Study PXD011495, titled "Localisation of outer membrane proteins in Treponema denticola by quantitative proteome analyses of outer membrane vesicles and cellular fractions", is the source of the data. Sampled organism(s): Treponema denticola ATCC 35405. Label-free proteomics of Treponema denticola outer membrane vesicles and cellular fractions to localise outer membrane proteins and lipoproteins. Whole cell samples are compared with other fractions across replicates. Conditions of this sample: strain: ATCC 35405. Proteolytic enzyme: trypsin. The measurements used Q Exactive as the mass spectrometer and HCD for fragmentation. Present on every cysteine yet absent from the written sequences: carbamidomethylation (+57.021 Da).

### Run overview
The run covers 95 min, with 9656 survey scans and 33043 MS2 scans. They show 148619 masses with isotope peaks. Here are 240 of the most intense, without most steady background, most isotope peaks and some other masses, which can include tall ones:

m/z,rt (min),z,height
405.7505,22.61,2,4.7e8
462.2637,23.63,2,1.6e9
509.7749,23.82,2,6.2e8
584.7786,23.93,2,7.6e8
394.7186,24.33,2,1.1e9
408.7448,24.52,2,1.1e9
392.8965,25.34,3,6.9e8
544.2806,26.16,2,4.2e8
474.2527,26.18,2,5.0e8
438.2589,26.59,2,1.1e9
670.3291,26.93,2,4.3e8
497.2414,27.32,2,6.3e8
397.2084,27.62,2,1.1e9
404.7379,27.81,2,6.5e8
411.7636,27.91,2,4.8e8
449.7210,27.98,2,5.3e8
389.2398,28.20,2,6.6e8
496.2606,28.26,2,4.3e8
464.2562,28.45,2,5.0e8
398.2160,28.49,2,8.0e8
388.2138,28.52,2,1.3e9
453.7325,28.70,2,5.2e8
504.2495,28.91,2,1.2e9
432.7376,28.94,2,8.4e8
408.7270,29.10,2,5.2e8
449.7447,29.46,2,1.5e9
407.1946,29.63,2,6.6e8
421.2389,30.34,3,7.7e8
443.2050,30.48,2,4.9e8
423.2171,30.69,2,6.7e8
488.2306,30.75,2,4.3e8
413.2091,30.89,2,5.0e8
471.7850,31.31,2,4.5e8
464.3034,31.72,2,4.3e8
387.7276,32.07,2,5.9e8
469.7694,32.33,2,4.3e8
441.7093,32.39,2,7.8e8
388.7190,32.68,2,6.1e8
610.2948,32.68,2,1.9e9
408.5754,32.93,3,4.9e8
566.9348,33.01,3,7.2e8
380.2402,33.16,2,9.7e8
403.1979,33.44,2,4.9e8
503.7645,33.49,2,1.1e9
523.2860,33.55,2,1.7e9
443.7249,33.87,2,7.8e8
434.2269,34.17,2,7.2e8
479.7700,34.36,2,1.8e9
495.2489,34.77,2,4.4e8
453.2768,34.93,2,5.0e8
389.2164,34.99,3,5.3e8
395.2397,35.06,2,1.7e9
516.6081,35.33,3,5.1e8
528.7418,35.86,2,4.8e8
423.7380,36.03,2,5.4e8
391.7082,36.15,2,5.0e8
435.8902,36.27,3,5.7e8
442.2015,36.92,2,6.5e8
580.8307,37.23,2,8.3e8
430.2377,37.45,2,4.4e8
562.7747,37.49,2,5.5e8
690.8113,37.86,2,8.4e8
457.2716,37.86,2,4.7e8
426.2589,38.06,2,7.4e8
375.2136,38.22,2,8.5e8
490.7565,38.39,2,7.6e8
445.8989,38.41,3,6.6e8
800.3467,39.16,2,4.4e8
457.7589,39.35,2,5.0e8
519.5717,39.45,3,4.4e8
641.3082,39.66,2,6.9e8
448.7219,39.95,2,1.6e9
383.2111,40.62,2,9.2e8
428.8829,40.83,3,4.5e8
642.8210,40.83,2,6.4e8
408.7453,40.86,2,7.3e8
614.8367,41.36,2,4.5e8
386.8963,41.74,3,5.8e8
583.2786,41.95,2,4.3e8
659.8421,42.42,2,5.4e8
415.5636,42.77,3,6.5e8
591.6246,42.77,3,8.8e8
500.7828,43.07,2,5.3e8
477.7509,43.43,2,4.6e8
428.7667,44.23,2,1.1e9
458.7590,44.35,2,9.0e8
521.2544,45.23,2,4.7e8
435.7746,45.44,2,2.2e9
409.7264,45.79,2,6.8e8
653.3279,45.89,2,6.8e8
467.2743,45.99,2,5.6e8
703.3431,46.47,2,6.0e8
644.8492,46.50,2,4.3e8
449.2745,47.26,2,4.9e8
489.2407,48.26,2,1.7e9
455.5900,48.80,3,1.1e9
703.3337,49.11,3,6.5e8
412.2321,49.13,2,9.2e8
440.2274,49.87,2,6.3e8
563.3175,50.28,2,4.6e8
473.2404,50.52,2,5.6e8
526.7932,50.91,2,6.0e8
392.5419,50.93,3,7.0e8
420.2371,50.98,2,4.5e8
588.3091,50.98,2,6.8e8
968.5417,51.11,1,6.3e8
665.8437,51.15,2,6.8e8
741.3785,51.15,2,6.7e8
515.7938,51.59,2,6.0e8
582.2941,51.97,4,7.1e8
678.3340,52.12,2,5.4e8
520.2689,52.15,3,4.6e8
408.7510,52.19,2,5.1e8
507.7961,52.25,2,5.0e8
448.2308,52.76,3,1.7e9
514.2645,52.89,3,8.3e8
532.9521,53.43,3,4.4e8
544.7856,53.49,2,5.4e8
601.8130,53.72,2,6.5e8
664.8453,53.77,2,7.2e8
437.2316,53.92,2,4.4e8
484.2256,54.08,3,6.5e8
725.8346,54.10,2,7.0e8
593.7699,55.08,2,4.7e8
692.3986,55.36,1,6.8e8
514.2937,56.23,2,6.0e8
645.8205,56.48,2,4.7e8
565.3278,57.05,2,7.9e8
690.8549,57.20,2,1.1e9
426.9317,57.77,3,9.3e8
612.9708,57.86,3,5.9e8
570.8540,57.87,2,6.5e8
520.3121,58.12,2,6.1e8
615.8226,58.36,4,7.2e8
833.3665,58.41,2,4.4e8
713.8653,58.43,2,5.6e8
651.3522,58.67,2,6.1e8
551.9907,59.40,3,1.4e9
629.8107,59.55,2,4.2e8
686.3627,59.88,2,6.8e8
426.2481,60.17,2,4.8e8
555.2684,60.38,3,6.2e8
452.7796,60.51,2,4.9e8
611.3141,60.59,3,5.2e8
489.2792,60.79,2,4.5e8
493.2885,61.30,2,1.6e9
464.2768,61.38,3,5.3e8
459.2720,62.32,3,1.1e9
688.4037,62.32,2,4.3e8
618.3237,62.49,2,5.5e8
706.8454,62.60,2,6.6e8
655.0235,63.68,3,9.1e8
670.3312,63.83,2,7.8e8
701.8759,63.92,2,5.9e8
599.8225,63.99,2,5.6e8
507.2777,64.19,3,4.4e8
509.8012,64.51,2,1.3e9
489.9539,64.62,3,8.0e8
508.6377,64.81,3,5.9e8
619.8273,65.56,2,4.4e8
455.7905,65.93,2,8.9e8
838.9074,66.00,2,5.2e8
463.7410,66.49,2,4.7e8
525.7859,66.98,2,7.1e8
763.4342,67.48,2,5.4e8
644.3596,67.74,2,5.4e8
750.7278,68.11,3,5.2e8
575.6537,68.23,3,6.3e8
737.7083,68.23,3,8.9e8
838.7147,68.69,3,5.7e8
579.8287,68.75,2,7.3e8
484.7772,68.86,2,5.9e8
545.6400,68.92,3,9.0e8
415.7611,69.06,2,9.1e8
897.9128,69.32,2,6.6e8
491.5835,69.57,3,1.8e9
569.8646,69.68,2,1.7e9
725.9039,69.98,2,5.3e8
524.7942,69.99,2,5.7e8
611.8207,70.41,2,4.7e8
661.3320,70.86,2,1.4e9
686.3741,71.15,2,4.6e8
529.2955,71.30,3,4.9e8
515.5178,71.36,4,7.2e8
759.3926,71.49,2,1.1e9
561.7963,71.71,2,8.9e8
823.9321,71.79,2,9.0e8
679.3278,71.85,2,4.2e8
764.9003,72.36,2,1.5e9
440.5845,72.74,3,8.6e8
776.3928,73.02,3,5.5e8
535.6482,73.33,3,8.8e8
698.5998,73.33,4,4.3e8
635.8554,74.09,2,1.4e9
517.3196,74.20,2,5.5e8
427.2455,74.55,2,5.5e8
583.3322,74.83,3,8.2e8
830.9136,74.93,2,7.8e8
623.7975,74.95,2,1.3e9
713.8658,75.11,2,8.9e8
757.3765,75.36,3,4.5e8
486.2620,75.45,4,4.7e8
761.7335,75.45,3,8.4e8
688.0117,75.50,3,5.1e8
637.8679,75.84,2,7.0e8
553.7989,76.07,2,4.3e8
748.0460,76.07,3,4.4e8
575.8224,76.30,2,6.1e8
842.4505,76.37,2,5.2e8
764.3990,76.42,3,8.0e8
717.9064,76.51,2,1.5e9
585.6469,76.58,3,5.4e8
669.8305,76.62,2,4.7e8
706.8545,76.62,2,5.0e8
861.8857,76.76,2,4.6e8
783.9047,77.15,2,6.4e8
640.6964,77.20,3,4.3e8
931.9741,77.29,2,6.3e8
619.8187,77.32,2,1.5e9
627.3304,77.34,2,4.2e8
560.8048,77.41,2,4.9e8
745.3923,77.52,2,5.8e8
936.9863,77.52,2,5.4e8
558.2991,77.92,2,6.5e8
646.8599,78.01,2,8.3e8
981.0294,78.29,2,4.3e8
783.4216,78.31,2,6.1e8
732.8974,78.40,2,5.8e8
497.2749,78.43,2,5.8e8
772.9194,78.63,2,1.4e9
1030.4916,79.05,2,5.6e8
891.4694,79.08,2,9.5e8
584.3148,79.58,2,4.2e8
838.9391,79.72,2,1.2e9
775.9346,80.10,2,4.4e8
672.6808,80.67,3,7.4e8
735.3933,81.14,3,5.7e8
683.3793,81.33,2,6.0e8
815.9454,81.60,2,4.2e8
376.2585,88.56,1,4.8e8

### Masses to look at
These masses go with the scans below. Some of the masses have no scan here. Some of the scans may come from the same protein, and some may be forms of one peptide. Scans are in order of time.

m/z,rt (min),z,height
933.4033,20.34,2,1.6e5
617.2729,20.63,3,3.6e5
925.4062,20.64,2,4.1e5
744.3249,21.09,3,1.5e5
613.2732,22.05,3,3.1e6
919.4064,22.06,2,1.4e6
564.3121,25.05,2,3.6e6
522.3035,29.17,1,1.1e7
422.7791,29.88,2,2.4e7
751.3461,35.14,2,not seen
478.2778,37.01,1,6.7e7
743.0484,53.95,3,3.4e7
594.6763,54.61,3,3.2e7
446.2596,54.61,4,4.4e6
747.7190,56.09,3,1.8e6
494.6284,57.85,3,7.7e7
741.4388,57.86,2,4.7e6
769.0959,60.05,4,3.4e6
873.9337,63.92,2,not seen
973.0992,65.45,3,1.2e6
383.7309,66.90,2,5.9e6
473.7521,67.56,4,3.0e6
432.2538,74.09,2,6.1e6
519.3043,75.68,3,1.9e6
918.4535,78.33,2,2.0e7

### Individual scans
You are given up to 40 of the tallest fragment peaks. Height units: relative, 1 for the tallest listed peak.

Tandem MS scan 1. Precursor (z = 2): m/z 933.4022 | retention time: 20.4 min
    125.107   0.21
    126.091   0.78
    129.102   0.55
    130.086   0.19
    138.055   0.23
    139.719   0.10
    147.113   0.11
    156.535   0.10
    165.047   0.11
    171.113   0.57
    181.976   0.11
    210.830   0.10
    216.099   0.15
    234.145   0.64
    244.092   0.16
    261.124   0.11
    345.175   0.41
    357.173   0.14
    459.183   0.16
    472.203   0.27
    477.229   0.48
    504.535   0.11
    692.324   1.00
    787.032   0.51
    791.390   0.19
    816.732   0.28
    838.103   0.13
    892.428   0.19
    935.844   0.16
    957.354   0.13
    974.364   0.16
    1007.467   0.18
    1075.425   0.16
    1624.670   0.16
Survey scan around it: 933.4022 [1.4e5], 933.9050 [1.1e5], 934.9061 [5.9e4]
Peaks accounted for: y1 +K = 147.113, y2 +S = 234.145, y4 +NE = 477.229, y6 +SQ = 692.324, y7 +V = 791.390, y8 +T = 892.428, y9 +D = 1007.467, y15 = 1624.670, b1 +(+42.01)-K = 171.113, b3 +AD = 357.173, b4 +D = 472.203, b9 = 974.364, b10 +T = 1075.425, y1-H2O = 129.102, y1-NH3 = 130.086, y3-H2O = 345.175, b9-NH3 = 957.354, int(SQ) = 216.099, int(NE) = 244.092, int(SQNE) = 459.183
Candidate sequences: {"(+42.01)-KADDSANDDTVSQNESK": "90%"}
Protein: Sec translocon accessory complex subunit YajC (yajC, Q73PW3)

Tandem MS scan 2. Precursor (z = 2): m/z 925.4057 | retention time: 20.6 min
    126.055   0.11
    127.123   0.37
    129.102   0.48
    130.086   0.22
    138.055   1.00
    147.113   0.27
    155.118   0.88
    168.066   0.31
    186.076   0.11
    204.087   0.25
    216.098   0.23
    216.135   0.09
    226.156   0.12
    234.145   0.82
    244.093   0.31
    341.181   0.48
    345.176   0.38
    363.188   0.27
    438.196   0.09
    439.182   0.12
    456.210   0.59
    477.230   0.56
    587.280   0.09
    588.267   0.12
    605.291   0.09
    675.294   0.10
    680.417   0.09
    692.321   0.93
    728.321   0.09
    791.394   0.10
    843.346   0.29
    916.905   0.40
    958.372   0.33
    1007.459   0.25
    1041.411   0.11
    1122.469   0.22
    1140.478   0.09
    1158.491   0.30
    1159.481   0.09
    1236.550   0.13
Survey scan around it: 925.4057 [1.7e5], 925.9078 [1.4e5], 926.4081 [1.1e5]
Against scan 1, the neutral mass is about 15.99 Da lighter. The peaks in common include scan 1's y1, y2, y4, y6, y7 and y9. Moved by the same mass: scan 1's b1 to 155.118, b3 to 341.181, b4 to 456.210, b9 to 958.372.
Peaks accounted for: y1 +K = 147.113, y2 +S = 234.145, y3 +E = 363.188, y4 +N = 477.230, y5 +Q = 605.291, y6 +S = 692.321, y7 +V = 791.394, y9 +DT = 1007.459, y11 +ND = 1236.550, b1 +(+26.02)-K = 155.118, b2 +A = 226.156, b3 +D = 341.181, b4 +D = 456.210, b7 +SAN = 728.321, b8 +D = 843.346, b9 +D = 958.372, b11 +TV = 1158.491, y1-H2O = 129.102, y1-NH3 = 130.086, y2-H2O = 216.135, y3-H2O = 345.176, y5-H2O = 587.280, y5-NH3 = 588.267, y6-NH3 = 675.294, b4-H2O = 438.196, b4-NH3 = 439.182, b10-H2O = 1041.411, b11-H2O = 1140.478, a1 = 127.123, p-NH3 2+ = 916.905, int(SQ) = 216.098, int(NE) = 244.093
Candidate sequences: {"(+26.02)-KADDSANDDTVSQNESK": "90%"}
Protein: Sec translocon accessory complex subunit YajC (yajC, Q73PW3)

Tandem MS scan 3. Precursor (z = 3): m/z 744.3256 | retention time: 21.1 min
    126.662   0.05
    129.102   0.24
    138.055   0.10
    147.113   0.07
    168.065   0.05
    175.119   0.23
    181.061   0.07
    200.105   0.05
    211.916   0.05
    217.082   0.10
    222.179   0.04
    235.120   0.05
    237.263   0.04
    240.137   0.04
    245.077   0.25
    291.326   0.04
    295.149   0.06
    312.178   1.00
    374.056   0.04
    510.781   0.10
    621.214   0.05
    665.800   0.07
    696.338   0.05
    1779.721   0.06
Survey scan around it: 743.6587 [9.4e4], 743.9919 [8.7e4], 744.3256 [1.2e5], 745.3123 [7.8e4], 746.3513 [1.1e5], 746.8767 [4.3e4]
Peaks accounted for: no assignments
Candidate sequences: unassigned

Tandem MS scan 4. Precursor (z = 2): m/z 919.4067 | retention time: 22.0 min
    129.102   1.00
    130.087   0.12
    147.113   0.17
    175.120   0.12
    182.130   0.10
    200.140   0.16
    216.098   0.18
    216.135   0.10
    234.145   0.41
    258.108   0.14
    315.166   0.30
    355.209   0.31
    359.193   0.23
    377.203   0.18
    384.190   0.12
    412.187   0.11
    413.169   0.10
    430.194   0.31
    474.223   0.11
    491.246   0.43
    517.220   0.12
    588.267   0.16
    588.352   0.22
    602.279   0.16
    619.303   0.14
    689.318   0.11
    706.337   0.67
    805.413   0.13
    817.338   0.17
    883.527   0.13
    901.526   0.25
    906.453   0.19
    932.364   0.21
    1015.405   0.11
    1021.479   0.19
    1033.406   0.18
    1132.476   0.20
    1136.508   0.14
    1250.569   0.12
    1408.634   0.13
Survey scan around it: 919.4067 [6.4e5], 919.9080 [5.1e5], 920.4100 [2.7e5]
Peaks accounted for: y1 +K = 147.113, y2 +S = 234.145, y3 +E(+14.02) = 377.203, y4 +N = 491.246, y5 +Q = 619.303, y6 +S = 706.337, y7 +V = 805.413, y8 +T = 906.453, y9 +D = 1021.479, y10 +D = 1136.508, b2 +KA = 200.140, b3 +D = 315.166, b4 +D = 430.194, b6 +SA = 588.267, b8 +ND = 817.338, b9 +D = 932.364, b10 +T = 1033.406, b11 +V = 1132.476, y1-H2O = 129.102, y1-NH3 = 130.087, y2-H2O = 216.135, y3-H2O = 359.193, y4-NH3 = 474.223, y5-NH3 = 602.279, y6-NH3 = 689.318, b2-H2O = 182.130, b4-H2O = 412.187, b4-NH3 = 413.169, b10-H2O = 1015.405, int(SQ) = 216.098, int(NE(+14.02)) = 258.108
Candidate sequences: {"KADDSANDDTVSQNE(+14.02)SK": "90%"}
Protein: Sec translocon accessory complex subunit YajC (yajC, Q73PW3)

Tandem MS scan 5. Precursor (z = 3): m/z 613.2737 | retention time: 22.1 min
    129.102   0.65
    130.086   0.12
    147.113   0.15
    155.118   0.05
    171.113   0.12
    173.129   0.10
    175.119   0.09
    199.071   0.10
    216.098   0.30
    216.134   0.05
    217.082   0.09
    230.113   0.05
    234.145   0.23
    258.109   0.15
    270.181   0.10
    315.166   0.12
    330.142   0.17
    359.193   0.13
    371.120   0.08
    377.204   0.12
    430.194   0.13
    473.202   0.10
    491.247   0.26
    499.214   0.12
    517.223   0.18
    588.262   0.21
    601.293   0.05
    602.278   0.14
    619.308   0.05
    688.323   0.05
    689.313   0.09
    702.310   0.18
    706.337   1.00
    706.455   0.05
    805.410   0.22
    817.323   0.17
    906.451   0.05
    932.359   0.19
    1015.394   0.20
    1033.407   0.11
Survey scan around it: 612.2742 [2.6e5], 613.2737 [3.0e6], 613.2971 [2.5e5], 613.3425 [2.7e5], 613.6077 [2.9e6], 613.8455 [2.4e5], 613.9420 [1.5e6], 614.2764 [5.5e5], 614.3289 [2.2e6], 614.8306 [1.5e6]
Same neutral mass as scan 4, in a different charge state and at about the same time. Shared peaks include scan 4's y1, y2, y3, y4, y5, y6, y7 and y8.
Peaks accounted for: y1 +K = 147.113, y2 +S = 234.145, y3 +E(+14.02) = 377.204, y4 +N = 491.247, y5 +Q = 619.308, y6 +S = 706.337, y7 +V = 805.410, y8 +T = 906.451, b3 +KAD = 315.166, b4 +D = 430.194, b5 +S = 517.223, b6 +A = 588.262, b7 +N = 702.310, b9 +DD = 932.359, b10 +T = 1033.407, y1-H2O = 129.102, y1-NH3 = 130.086, y2-H2O = 216.134, y3-H2O = 359.193, y5-H2O = 601.293, y5-NH3 = 602.278, y6-H2O = 688.323, y6-NH3 = 689.313, b5-H2O = 499.214, b10-H2O = 1015.394, int(DT-H2O) = 199.071, int(SQ) = 216.098, int(DT) = 217.082, int(NE(+14.02)-CO) = 230.113, int(NE(+14.02)) = 258.109, int(SQN) = 330.142, int(SQNE(+14.02)) = 473.202
Candidate sequences: {"KADDSANDDTVSQNE(+14.02)SK": "90%"}
Protein: Sec translocon accessory complex subunit YajC (yajC, Q73PW3)

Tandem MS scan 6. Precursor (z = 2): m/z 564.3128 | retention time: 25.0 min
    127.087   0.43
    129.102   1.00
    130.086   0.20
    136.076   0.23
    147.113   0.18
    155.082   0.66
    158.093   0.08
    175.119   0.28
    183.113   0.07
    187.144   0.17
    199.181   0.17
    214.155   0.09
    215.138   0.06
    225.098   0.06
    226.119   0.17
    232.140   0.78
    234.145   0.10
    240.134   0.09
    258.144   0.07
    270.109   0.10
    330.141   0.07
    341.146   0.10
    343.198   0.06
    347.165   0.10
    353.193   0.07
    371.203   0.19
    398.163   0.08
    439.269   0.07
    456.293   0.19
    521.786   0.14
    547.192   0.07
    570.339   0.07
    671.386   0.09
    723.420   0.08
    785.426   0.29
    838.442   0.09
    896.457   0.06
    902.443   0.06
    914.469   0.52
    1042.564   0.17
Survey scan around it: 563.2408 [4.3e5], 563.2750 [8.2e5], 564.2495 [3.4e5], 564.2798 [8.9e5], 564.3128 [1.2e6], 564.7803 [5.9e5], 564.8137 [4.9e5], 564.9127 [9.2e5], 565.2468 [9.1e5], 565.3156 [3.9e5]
Peaks accounted for: no assignments
Candidate sequences: none found

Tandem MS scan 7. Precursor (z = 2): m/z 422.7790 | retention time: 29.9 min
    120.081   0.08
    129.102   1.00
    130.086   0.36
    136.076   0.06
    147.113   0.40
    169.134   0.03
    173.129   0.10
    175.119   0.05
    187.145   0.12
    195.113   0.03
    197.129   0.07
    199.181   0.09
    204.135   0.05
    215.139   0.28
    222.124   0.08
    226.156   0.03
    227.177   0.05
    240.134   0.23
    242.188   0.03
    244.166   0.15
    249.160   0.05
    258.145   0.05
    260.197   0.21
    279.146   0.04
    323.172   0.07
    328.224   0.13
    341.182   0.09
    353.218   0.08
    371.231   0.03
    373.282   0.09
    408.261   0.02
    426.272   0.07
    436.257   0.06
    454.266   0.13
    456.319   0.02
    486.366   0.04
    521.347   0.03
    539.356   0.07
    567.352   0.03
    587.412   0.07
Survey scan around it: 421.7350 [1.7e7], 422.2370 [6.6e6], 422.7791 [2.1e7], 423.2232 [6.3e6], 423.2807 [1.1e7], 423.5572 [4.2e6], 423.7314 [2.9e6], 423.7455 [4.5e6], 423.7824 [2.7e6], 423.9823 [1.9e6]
Peaks accounted for: y1 +K = 147.113, y2 +I = 260.197, y3 +I = 373.282, y4 +I = 486.366, y5 +T = 587.412, b2 +EK = 258.145, y1-H2O = 129.102, y1-NH3 = 130.086, y2-H2O = 242.188, b2-H2O = 240.134, b3-H2O = 341.182, b4-H2O = 454.266, b5-H2O = 567.352, int(TII) = 328.224, int(KTII) = 456.319
Candidate sequences: {"EKTIIIK": "95%"}
Protein: Sec translocon accessory complex subunit YajC (yajC, Q73PW3)

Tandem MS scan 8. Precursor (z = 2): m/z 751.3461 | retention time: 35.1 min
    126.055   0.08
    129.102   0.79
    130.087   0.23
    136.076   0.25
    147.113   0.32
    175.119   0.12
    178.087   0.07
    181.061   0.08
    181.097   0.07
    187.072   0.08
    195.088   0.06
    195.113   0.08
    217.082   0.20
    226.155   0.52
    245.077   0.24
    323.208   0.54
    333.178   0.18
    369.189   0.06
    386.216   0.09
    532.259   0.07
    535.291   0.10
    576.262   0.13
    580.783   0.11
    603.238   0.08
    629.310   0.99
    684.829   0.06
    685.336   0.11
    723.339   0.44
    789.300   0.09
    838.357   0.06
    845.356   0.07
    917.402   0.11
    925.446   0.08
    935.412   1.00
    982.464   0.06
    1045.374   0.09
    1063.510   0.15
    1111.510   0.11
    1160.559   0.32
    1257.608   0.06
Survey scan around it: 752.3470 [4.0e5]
Peaks accounted for: y1 +K = 147.113, y3 +GE = 333.178, y6 +GGE = 576.262, y7 +F = 723.339, y8 +D = 838.357, y9 +P = 935.412, y10 +K = 1063.510, y10 2+ = 532.259, y11 +P = 1160.559, y11 2+ = 580.783, y12 +P = 1257.608, y12 2+ = 629.310, b2 +DE = 245.077, y1-H2O = 129.102, y1-NH3 = 130.087, y9-H2O = 917.402, y13-H2O 2+ = 684.829, a2 = 217.082, int(GE) = 187.072, int(PP) = 195.113, int(PK) = 226.155, int(PPK) = 323.208, int(PPKPD) = 535.291, int(PDFGGE) = 603.238
Candidate sequences: {"DEPPKPDFGGEGEK": "99%"}
Protein: Sec translocon accessory complex subunit YajC (yajC, Q73PW3)

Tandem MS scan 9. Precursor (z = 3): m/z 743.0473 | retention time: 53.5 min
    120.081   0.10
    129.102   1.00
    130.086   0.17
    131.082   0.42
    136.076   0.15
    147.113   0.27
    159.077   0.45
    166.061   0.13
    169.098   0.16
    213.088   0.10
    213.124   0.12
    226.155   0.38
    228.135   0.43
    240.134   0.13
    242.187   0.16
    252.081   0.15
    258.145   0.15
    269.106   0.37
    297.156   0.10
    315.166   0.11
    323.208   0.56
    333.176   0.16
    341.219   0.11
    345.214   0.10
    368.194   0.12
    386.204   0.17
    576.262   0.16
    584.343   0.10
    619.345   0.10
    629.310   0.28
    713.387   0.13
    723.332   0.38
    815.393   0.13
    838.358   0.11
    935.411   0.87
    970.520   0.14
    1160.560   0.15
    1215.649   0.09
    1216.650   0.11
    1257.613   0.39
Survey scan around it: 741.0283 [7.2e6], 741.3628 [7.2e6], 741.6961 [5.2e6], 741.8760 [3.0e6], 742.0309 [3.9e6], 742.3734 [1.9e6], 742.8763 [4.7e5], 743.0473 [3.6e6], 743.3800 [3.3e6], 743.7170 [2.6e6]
Against scan 8, this peptide measures about 725.44 Da heavier. The peaks in common include scan 8's y3, y6, y7, y8, y9, y11, y12 and y12 2+. Moved by the same mass: scan 8's b2 to 970.520 (b10 here).
Peaks accounted for: y1 +K = 147.113, y3 +GE = 333.176, y6 +GGE = 576.262, y7 +F = 723.332, y8 +D = 838.358, y9 +P = 935.411, y11 +PK = 1160.560, y12 +P = 1257.613, y12 2+ = 629.310, y15 2+ +KDE = 815.393, b2 +SA = 159.077, b3 +V = 258.145, b4 +G = 315.166, b5 +A = 386.204, b10 = 970.520, y1-H2O = 129.102, y1-NH3 = 130.086, b3-H2O = 240.134, b4-H2O = 297.156, b5-H2O = 368.194, a2 = 131.082, int(PD) = 213.088, int(PK) = 226.155, int(AVG) = 228.135, int(LK) = 242.187, int(PPK) = 323.208, int(GAVL) = 341.219, F immonium = 120.081
Candidate sequences: {"SAVGAVLKDEPPKPDFGGEGEK": "99%"}
Protein: Sec translocon accessory complex subunit YajC (yajC, Q73PW3)

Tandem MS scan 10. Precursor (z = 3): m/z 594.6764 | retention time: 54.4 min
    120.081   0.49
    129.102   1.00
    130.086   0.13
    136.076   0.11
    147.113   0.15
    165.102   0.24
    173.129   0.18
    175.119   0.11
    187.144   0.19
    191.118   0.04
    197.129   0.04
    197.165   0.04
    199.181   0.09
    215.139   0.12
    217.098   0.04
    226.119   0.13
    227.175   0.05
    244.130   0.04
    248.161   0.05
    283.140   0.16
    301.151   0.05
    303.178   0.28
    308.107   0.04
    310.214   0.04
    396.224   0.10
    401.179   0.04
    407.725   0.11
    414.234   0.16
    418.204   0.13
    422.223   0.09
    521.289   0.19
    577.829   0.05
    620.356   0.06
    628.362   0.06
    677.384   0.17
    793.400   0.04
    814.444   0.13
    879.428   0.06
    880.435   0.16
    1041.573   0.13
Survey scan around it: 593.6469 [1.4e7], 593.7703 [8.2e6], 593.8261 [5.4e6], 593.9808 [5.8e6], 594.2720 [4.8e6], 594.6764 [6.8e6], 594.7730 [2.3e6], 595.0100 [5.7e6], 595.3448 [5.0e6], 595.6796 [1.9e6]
Peaks accounted for: y1 +K = 147.113, y2 +T = 248.161, y4 +SS = 422.223, y5 +V = 521.289, y6 +V = 620.356, y7 +G = 677.384, y8 +H = 814.444, y8 2+ = 407.725, y11 +GGI = 1041.573, y12 2+ +I = 577.829, b3 +GDK = 301.151, b4 +I = 414.234, b6 +IT = 628.362, y1-H2O = 129.102, y1-NH3 = 130.086, b3-H2O = 283.140, b4-H2O = 396.224
Candidate sequences: {"GDKIITIGGIHGVVSSTK": "99%"}
Protein: Sec translocon accessory complex subunit YajC (yajC, Q73PW3)

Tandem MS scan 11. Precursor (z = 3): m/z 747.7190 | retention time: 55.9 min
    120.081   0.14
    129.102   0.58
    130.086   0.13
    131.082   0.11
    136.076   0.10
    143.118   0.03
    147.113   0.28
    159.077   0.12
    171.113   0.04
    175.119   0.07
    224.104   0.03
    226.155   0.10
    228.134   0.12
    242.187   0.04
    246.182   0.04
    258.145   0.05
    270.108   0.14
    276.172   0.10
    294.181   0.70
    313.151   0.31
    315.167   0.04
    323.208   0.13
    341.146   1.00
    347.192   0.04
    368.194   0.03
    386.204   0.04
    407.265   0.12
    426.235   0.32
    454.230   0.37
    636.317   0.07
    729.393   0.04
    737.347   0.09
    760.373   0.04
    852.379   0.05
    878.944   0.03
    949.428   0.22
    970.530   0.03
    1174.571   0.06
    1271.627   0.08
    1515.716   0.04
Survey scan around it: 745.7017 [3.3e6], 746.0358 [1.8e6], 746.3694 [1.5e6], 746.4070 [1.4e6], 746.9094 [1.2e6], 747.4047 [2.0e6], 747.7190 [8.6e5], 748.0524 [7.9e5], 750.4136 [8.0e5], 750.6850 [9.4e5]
Compared with scan 9, this peptide measures about 14.02 Da heavier. The peaks in common include scan 9's b2, b3, b4, b5, b10 and y1. Shifted by that mass: scan 9's y3 to 347.192, y7 to 737.347, y8 to 852.379, y9 to 949.428, y11 to 1174.571.
Peaks accounted for: y1 +K = 147.113, y3 +GE(+14.02) = 347.192, y7 = 737.347, y8 +D = 852.379, y9 +P = 949.428, y11 +PK = 1174.571, y12 +P = 1271.627, y12 2+ = 636.317, y16 2+ = 878.944, b2 +SA = 159.077, b3 +V = 258.145, b4 +G = 315.167, b5 +A = 386.204, b10 = 970.530, y1-H2O = 129.102, y1-NH3 = 130.086, b5-H2O = 368.194, a2 = 131.082, int(AVG) = 228.134, int(PPK) = 323.208, F immonium = 120.081
Candidate sequences: {"SAVGAVLKDEPPKPDFGGEGE(+14.02)K": "85%"}
Protein: Sec translocon accessory complex subunit YajC (yajC, Q73PW3)

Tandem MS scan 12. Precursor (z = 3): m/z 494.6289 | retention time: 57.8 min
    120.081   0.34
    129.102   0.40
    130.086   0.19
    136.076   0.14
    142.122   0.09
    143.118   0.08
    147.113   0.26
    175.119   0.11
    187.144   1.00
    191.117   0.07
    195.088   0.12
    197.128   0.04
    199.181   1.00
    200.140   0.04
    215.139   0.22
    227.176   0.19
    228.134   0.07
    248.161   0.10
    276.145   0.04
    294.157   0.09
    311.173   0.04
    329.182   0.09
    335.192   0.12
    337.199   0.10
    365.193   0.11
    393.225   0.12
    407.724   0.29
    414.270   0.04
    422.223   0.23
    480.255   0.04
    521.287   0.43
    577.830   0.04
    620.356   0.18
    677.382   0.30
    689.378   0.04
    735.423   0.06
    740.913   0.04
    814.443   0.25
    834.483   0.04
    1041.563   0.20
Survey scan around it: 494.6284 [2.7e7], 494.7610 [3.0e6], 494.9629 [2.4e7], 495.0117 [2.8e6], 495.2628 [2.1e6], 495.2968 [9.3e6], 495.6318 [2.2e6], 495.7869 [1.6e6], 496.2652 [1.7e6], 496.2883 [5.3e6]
Against scan 10, this peptide measures about 300.14 Da lighter. Shared peaks include scan 10's y4, y5, y6, y7, y8, y8 2+, y11 and y12 2+.
Peaks accounted for: y1 +K = 147.113, y2 +T = 248.161, y3 +S = 335.192, y4 +S = 422.223, y5 +V = 521.287, y6 +V = 620.356, y7 +G = 677.382, y8 +H = 814.443, y8 2+ = 407.724, y11 +GGI = 1041.563, y12 2+ +I = 577.830, b2 +II = 227.176, y1-H2O = 129.102, y1-NH3 = 130.086, a2 = 199.181, int(IT-CO) = 187.144, int(HG) = 195.088, int(IT-H2O) = 197.128, int(IT) = 215.139, int(IGG) = 228.134, int(HGV) = 294.157, int(TIGG) = 329.182, int(GGIH) = 365.193, int(HGVV) = 393.225
Candidate sequences: {"IITIGGIHGVVSSTK": "99%"}
Protein: Sec translocon accessory complex subunit YajC (yajC, Q73PW3)

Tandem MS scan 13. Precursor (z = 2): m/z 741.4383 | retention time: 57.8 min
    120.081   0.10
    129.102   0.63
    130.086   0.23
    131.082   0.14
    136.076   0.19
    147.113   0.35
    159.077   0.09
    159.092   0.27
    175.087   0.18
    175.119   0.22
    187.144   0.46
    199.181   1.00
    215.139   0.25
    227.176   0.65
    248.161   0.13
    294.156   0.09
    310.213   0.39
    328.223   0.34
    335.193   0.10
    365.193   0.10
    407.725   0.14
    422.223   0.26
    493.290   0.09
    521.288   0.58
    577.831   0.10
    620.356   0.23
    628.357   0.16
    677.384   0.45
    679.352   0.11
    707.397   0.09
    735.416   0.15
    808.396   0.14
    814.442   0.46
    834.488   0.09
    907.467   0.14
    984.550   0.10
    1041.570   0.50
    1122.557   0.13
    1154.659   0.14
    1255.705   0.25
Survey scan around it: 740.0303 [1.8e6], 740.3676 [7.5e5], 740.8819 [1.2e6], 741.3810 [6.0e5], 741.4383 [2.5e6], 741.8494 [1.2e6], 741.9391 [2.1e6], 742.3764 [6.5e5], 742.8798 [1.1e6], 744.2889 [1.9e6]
Same neutral mass as scan 12, at another charge and at about the same time. The peaks in common include scan 12's y4, y5, y6, y7, y8, y8 2+, y11 and y12 2+.
Peaks accounted for: y1 +K = 147.113, y2 +T = 248.161, y3 +S = 335.193, y4 +S = 422.223, y5 +V = 521.288, y6 +V = 620.356, y7 +G = 677.384, y8 +H = 814.442, y8 2+ = 407.725, y10 +GI = 984.550, y11 +G = 1041.570, y12 +I = 1154.659, y12 2+ = 577.831, y13 +T = 1255.705, y13 2+ = 628.357, b2 +II = 227.176, b3 +T = 328.223, y1-H2O = 129.102, y1-NH3 = 130.086, b3-H2O = 310.213, a2 = 199.181, int(IT-CO) = 187.144, int(IT) = 215.139, int(HGV) = 294.156, int(GGIH) = 365.193
Candidate sequences: {"IITIGGIHGVVSSTK": "99%"}
Protein: Sec translocon accessory complex subunit YajC (yajC, Q73PW3)

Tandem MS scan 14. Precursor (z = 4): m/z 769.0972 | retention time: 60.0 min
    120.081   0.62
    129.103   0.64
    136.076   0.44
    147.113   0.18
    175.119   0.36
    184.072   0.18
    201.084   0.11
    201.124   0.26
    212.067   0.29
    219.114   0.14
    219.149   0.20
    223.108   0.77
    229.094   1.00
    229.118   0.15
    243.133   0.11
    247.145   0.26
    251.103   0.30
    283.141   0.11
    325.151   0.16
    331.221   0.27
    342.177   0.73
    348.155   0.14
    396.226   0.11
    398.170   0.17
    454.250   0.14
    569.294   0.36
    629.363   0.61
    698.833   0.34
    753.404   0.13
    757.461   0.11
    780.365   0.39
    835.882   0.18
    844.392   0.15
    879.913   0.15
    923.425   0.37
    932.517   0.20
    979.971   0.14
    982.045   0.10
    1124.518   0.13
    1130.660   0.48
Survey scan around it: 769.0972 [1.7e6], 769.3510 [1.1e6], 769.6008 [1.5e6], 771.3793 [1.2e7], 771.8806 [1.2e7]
Peaks accounted for: y1 +R = 175.119, y2 +R = 331.221, y7 2+ = 454.250, y9 2+ +TE = 569.294, y12 2+ +GSD = 698.833, y13 2+ +Y = 780.365, y14 2+ +Q = 844.392, y15 2+ +A = 879.913, y16 2+ +S = 923.425, y17 2+ +I = 979.971, y20 2+ +SSD = 1124.518, b2 +SY = 251.103, b3 +F = 398.170, y6-NH3 = 753.404, y14-NH3 2+ = 835.882, a2 = 223.108, int(IS) = 201.124, int(FA) = 219.114, int(EV) = 229.118, int(FAE) = 348.155, F immonium = 120.081, Y immonium = 136.076
Candidate sequences: {"SYFAEVESSDISAQYGSDTEHPLNDRR": "99%"}
Protein: Mechanosensitive ion channel family protein (TDE_2323, Q73K96)

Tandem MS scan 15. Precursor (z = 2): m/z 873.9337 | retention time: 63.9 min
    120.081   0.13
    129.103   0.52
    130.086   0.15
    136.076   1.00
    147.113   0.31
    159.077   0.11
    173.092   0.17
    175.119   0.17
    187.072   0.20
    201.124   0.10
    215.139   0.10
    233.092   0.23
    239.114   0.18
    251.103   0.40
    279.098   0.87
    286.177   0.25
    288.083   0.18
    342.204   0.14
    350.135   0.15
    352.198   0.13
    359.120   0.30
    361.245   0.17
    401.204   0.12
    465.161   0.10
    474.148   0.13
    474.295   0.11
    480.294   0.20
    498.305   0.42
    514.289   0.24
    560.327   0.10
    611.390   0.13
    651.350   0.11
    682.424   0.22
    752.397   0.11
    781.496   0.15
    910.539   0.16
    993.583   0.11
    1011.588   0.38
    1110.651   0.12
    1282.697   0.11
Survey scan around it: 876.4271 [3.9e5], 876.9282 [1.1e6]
Peaks accounted for: y1 +K = 147.113, y3 +TI = 361.245, y4 +H = 498.305, y5 +L = 611.390, y6 +A = 682.424, y7 +V = 781.496, y8 +E = 910.539, y9 +T = 1011.588, y10 +V = 1110.651, y12 +GD = 1282.697, b2 +YD = 279.098, b3 +A = 350.135, b4 +D = 465.161, y1-H2O = 129.103, y1-NH3 = 130.086, y4-H2O = 480.294, y9-H2O = 993.583, a2 = 251.103, int(DA-CO) = 159.077, int(DA) = 187.072, int(VT) = 201.124, int(TI) = 215.139, int(HT) = 239.114, int(DGD) = 288.083, int(LHT) = 352.198, int(DADG) = 359.120, int(TEVA) = 401.204, Y immonium = 136.076
Candidate sequences: {"YDADGDVTEVALHTIK": "99%"}
Protein: Mechanosensitive ion channel family protein (TDE_2323, Q73K96)

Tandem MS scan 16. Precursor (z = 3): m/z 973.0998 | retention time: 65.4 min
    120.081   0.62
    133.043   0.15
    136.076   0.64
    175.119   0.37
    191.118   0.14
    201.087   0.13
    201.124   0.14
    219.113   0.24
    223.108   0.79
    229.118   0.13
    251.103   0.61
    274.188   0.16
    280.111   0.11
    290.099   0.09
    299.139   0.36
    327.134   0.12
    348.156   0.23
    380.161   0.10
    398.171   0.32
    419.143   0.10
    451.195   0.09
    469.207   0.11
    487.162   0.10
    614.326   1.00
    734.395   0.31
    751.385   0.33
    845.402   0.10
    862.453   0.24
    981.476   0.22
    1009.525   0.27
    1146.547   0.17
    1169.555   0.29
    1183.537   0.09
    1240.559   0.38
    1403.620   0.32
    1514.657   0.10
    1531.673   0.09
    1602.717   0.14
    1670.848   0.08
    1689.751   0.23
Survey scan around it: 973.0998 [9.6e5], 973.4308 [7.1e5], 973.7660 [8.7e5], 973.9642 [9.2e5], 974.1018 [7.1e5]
Compared with scan 14, this peptide measures about 156.08 Da lighter. The peaks in common include that scan's b2, b3 and y1.
Peaks accounted for: y1 +R = 175.119, y5 = 614.326, y6 +H = 751.385, y8 +TE = 981.476, y10 +SD = 1183.537, y11 +G = 1240.559, y12 +Y = 1403.620, y13 +Q = 1531.673, y14 +A = 1602.717, y15 +S = 1689.751, b2 +SY = 251.103, b3 +F = 398.171, b4 +A = 469.207, b14 = 1514.657, b3-H2O = 380.161, b4-H2O = 451.195, a2 = 223.108, int(FA-CO) = 191.118, int(AE) = 201.087, int(IS) = 201.124, int(FA) = 219.113, int(EV) = 229.118, int(SSD) = 290.099, int(FAE) = 348.156, int(ESSD) = 419.143, F immonium = 120.081, Y immonium = 136.076
Candidate sequences: {"SYFAEVESSDISAQYGSDTEHPLNDR": "99%"}
Protein: Mechanosensitive ion channel family protein (TDE_2323, Q73K96)

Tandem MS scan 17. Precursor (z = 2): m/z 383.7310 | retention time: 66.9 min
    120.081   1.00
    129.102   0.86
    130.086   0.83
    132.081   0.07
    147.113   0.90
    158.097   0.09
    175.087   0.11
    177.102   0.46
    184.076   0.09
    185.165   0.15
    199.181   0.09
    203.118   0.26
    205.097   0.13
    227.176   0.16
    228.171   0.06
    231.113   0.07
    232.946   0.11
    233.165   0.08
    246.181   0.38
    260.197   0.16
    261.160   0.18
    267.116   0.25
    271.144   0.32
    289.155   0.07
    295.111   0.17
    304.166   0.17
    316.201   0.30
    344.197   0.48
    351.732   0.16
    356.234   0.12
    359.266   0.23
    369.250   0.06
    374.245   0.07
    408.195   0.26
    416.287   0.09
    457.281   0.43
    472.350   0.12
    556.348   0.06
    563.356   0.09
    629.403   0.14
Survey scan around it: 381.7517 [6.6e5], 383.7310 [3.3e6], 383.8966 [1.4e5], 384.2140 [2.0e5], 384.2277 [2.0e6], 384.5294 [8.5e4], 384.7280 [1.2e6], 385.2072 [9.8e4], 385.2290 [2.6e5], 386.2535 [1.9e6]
Peaks accounted for: no assignments
Candidate sequences: no peptide assigned

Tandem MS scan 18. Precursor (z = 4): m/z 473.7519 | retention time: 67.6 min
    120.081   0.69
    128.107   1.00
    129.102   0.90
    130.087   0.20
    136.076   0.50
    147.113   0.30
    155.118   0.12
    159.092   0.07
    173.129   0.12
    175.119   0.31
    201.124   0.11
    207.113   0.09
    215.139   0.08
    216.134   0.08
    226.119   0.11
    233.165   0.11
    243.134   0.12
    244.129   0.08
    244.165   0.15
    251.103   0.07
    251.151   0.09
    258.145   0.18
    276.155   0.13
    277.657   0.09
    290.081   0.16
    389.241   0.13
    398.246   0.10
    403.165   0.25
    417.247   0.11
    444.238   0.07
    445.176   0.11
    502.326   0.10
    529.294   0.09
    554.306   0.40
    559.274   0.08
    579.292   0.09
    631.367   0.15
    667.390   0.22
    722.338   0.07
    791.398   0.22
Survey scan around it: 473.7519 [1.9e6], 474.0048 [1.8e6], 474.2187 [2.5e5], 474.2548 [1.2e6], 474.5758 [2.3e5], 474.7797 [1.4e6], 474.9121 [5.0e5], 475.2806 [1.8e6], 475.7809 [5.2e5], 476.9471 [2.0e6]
Peaks accounted for: y1 +R = 175.119, y3 +IE = 417.247, y4 +H = 554.306, y4 2+ = 277.657, y5 +I = 667.390, y6 2+ +K = 398.246, y8 2+ +FD = 529.294, b2 +SK = 216.134, b5 +LDD = 559.274, b6 +Y = 722.338, y6-H2O 2+ = 389.241, F immonium = 120.081, Y immonium = 136.076
Candidate sequences: {"SKLDDYIFDKIHIER": "99%"}
Protein: Mechanosensitive ion channel family protein (TDE_2323, Q73K96)

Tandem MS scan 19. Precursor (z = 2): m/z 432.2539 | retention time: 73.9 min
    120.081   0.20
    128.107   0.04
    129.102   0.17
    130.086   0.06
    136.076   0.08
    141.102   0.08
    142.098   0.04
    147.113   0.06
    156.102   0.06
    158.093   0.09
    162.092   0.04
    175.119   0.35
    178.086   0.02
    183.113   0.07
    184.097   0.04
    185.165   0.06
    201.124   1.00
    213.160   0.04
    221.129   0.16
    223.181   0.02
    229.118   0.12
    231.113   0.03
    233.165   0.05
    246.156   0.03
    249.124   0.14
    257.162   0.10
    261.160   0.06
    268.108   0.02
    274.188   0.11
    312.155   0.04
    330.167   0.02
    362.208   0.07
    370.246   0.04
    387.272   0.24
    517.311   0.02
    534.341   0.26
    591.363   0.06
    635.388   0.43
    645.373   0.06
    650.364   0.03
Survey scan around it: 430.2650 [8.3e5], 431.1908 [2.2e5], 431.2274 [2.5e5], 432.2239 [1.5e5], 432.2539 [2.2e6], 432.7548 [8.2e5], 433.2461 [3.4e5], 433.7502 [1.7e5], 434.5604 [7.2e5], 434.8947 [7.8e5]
Peaks accounted for: y1 +R = 175.119, y2 +V = 274.188, y3 +L = 387.272, y4 +F = 534.341, y5 +T = 635.388, b2 +DL = 229.118, b3 +T = 330.167, y1-NH3 = 158.093, y2-NH3 = 257.162, y3-NH3 = 370.246, y4-NH3 = 517.311, b3-H2O = 312.155, a2 = 201.124, int(LV-CO) = 185.165, int(LV) = 213.160, int(TF-CO) = 221.129, int(TF-H2O) = 231.113, int(FL-CO) = 233.165, int(TF) = 249.124, int(FL) = 261.160, int(LTF) = 362.208, F immonium = 120.081
Candidate sequences: {"DLTFLVR": "99%"}
Protein: Mechanosensitive ion channel family protein (TDE_2323, Q73K96)

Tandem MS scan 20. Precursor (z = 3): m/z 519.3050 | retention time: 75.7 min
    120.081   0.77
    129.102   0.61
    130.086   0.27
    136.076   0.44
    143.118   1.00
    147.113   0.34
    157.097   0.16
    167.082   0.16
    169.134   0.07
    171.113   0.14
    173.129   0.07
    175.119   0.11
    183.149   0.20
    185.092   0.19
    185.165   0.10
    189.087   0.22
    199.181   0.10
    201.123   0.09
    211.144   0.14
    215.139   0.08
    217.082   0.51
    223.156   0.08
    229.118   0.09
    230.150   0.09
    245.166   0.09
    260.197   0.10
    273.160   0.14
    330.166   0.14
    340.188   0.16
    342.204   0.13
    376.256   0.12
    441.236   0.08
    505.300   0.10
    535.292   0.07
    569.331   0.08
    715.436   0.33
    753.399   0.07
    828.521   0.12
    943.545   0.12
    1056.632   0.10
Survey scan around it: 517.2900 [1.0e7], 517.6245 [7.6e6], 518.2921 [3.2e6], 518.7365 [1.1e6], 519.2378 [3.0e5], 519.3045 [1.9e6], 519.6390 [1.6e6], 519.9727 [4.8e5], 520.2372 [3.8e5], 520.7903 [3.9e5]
Peaks accounted for: y1 +K = 147.113, y3 +TK = 376.256, y4 +E = 505.300, y6 +PI = 715.436, y7 +L = 828.521, y8 +D = 943.545, y9 +L = 1056.632, b2 +GI = 171.113, y1-H2O = 129.102, y1-NH3 = 130.086, a2 = 143.118, a3 = 230.150, int(ISE) = 330.166, int(PIE) = 340.188, int(ILD) = 342.204, int(PIET) = 441.236, int(PIETK) = 569.331
Candidate sequences: {"GISEILDLPIETKK": "99%"}
Protein: Precorrin-6Y C5,15-methyltransferase, putative (TDE_2373, Q73K49)

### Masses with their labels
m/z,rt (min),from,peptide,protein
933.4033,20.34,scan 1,(+42.01)-KADDSANDDTVSQNESK,yajC
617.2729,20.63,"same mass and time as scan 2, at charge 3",(+26.02)-KADDSANDDTVSQNESK,yajC
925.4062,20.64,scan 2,(+26.02)-KADDSANDDTVSQNESK,yajC
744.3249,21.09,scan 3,unassigned,-
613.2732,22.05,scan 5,KADDSANDDTVSQNE(+14.02)SK,yajC
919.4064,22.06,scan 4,KADDSANDDTVSQNE(+14.02)SK,yajC
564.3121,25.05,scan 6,unassigned,-
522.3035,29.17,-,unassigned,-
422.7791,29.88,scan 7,EKTIIIK,yajC
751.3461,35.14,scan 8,DEPPKPDFGGEGEK,yajC
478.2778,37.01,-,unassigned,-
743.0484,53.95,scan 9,SAVGAVLKDEPPKPDFGGEGEK,yajC
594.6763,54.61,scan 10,GDKIITIGGIHGVVSSTK,yajC
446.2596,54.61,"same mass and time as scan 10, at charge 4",GDKIITIGGIHGVVSSTK,yajC
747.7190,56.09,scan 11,SAVGAVLKDEPPKPDFGGEGE(+14.02)K,yajC
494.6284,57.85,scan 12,IITIGGIHGVVSSTK,yajC
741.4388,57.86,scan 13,IITIGGIHGVVSSTK,yajC
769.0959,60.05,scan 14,SYFAEVESSDISAQYGSDTEHPLNDRR,Mechanosensitive ion channel family protein (Q73K96)
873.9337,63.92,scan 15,YDADGDVTEVALHTIK,Mechanosensitive ion channel family protein (Q73K96)
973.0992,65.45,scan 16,SYFAEVESSDISAQYGSDTEHPLNDR,Mechanosensitive ion channel family protein (Q73K96)
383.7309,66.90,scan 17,unassigned,-
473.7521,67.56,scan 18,SKLDDYIFDKIHIER,Mechanosensitive ion channel family protein (Q73K96)
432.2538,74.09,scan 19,DLTFLVR,Mechanosensitive ion channel family protein (Q73K96)
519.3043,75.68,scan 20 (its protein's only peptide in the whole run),GISEILDLPIETKK,"Precorrin-6Y C5,15-methyltransferase, putative (Q73K49) (rests on one peptide)"
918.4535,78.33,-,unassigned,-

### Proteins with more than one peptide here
- Scans 1, 2, 4, 5, 7, 8, 9, 10, 11, 12 and 13: 6 peptides of Sec translocon accessory complex subunit YajC (yajC, Q73PW3). These scans cover residues 56-80, 92-113 and 121-137 of its 137 residues.
- Scans 14, 15, 16, 18 and 19: 5 peptides of Mechanosensitive ion channel family protein (TDE_2323, Q73K96). These scans cover residues 59-73, 211-226, 291-317 and 341-347 of its 406 residues.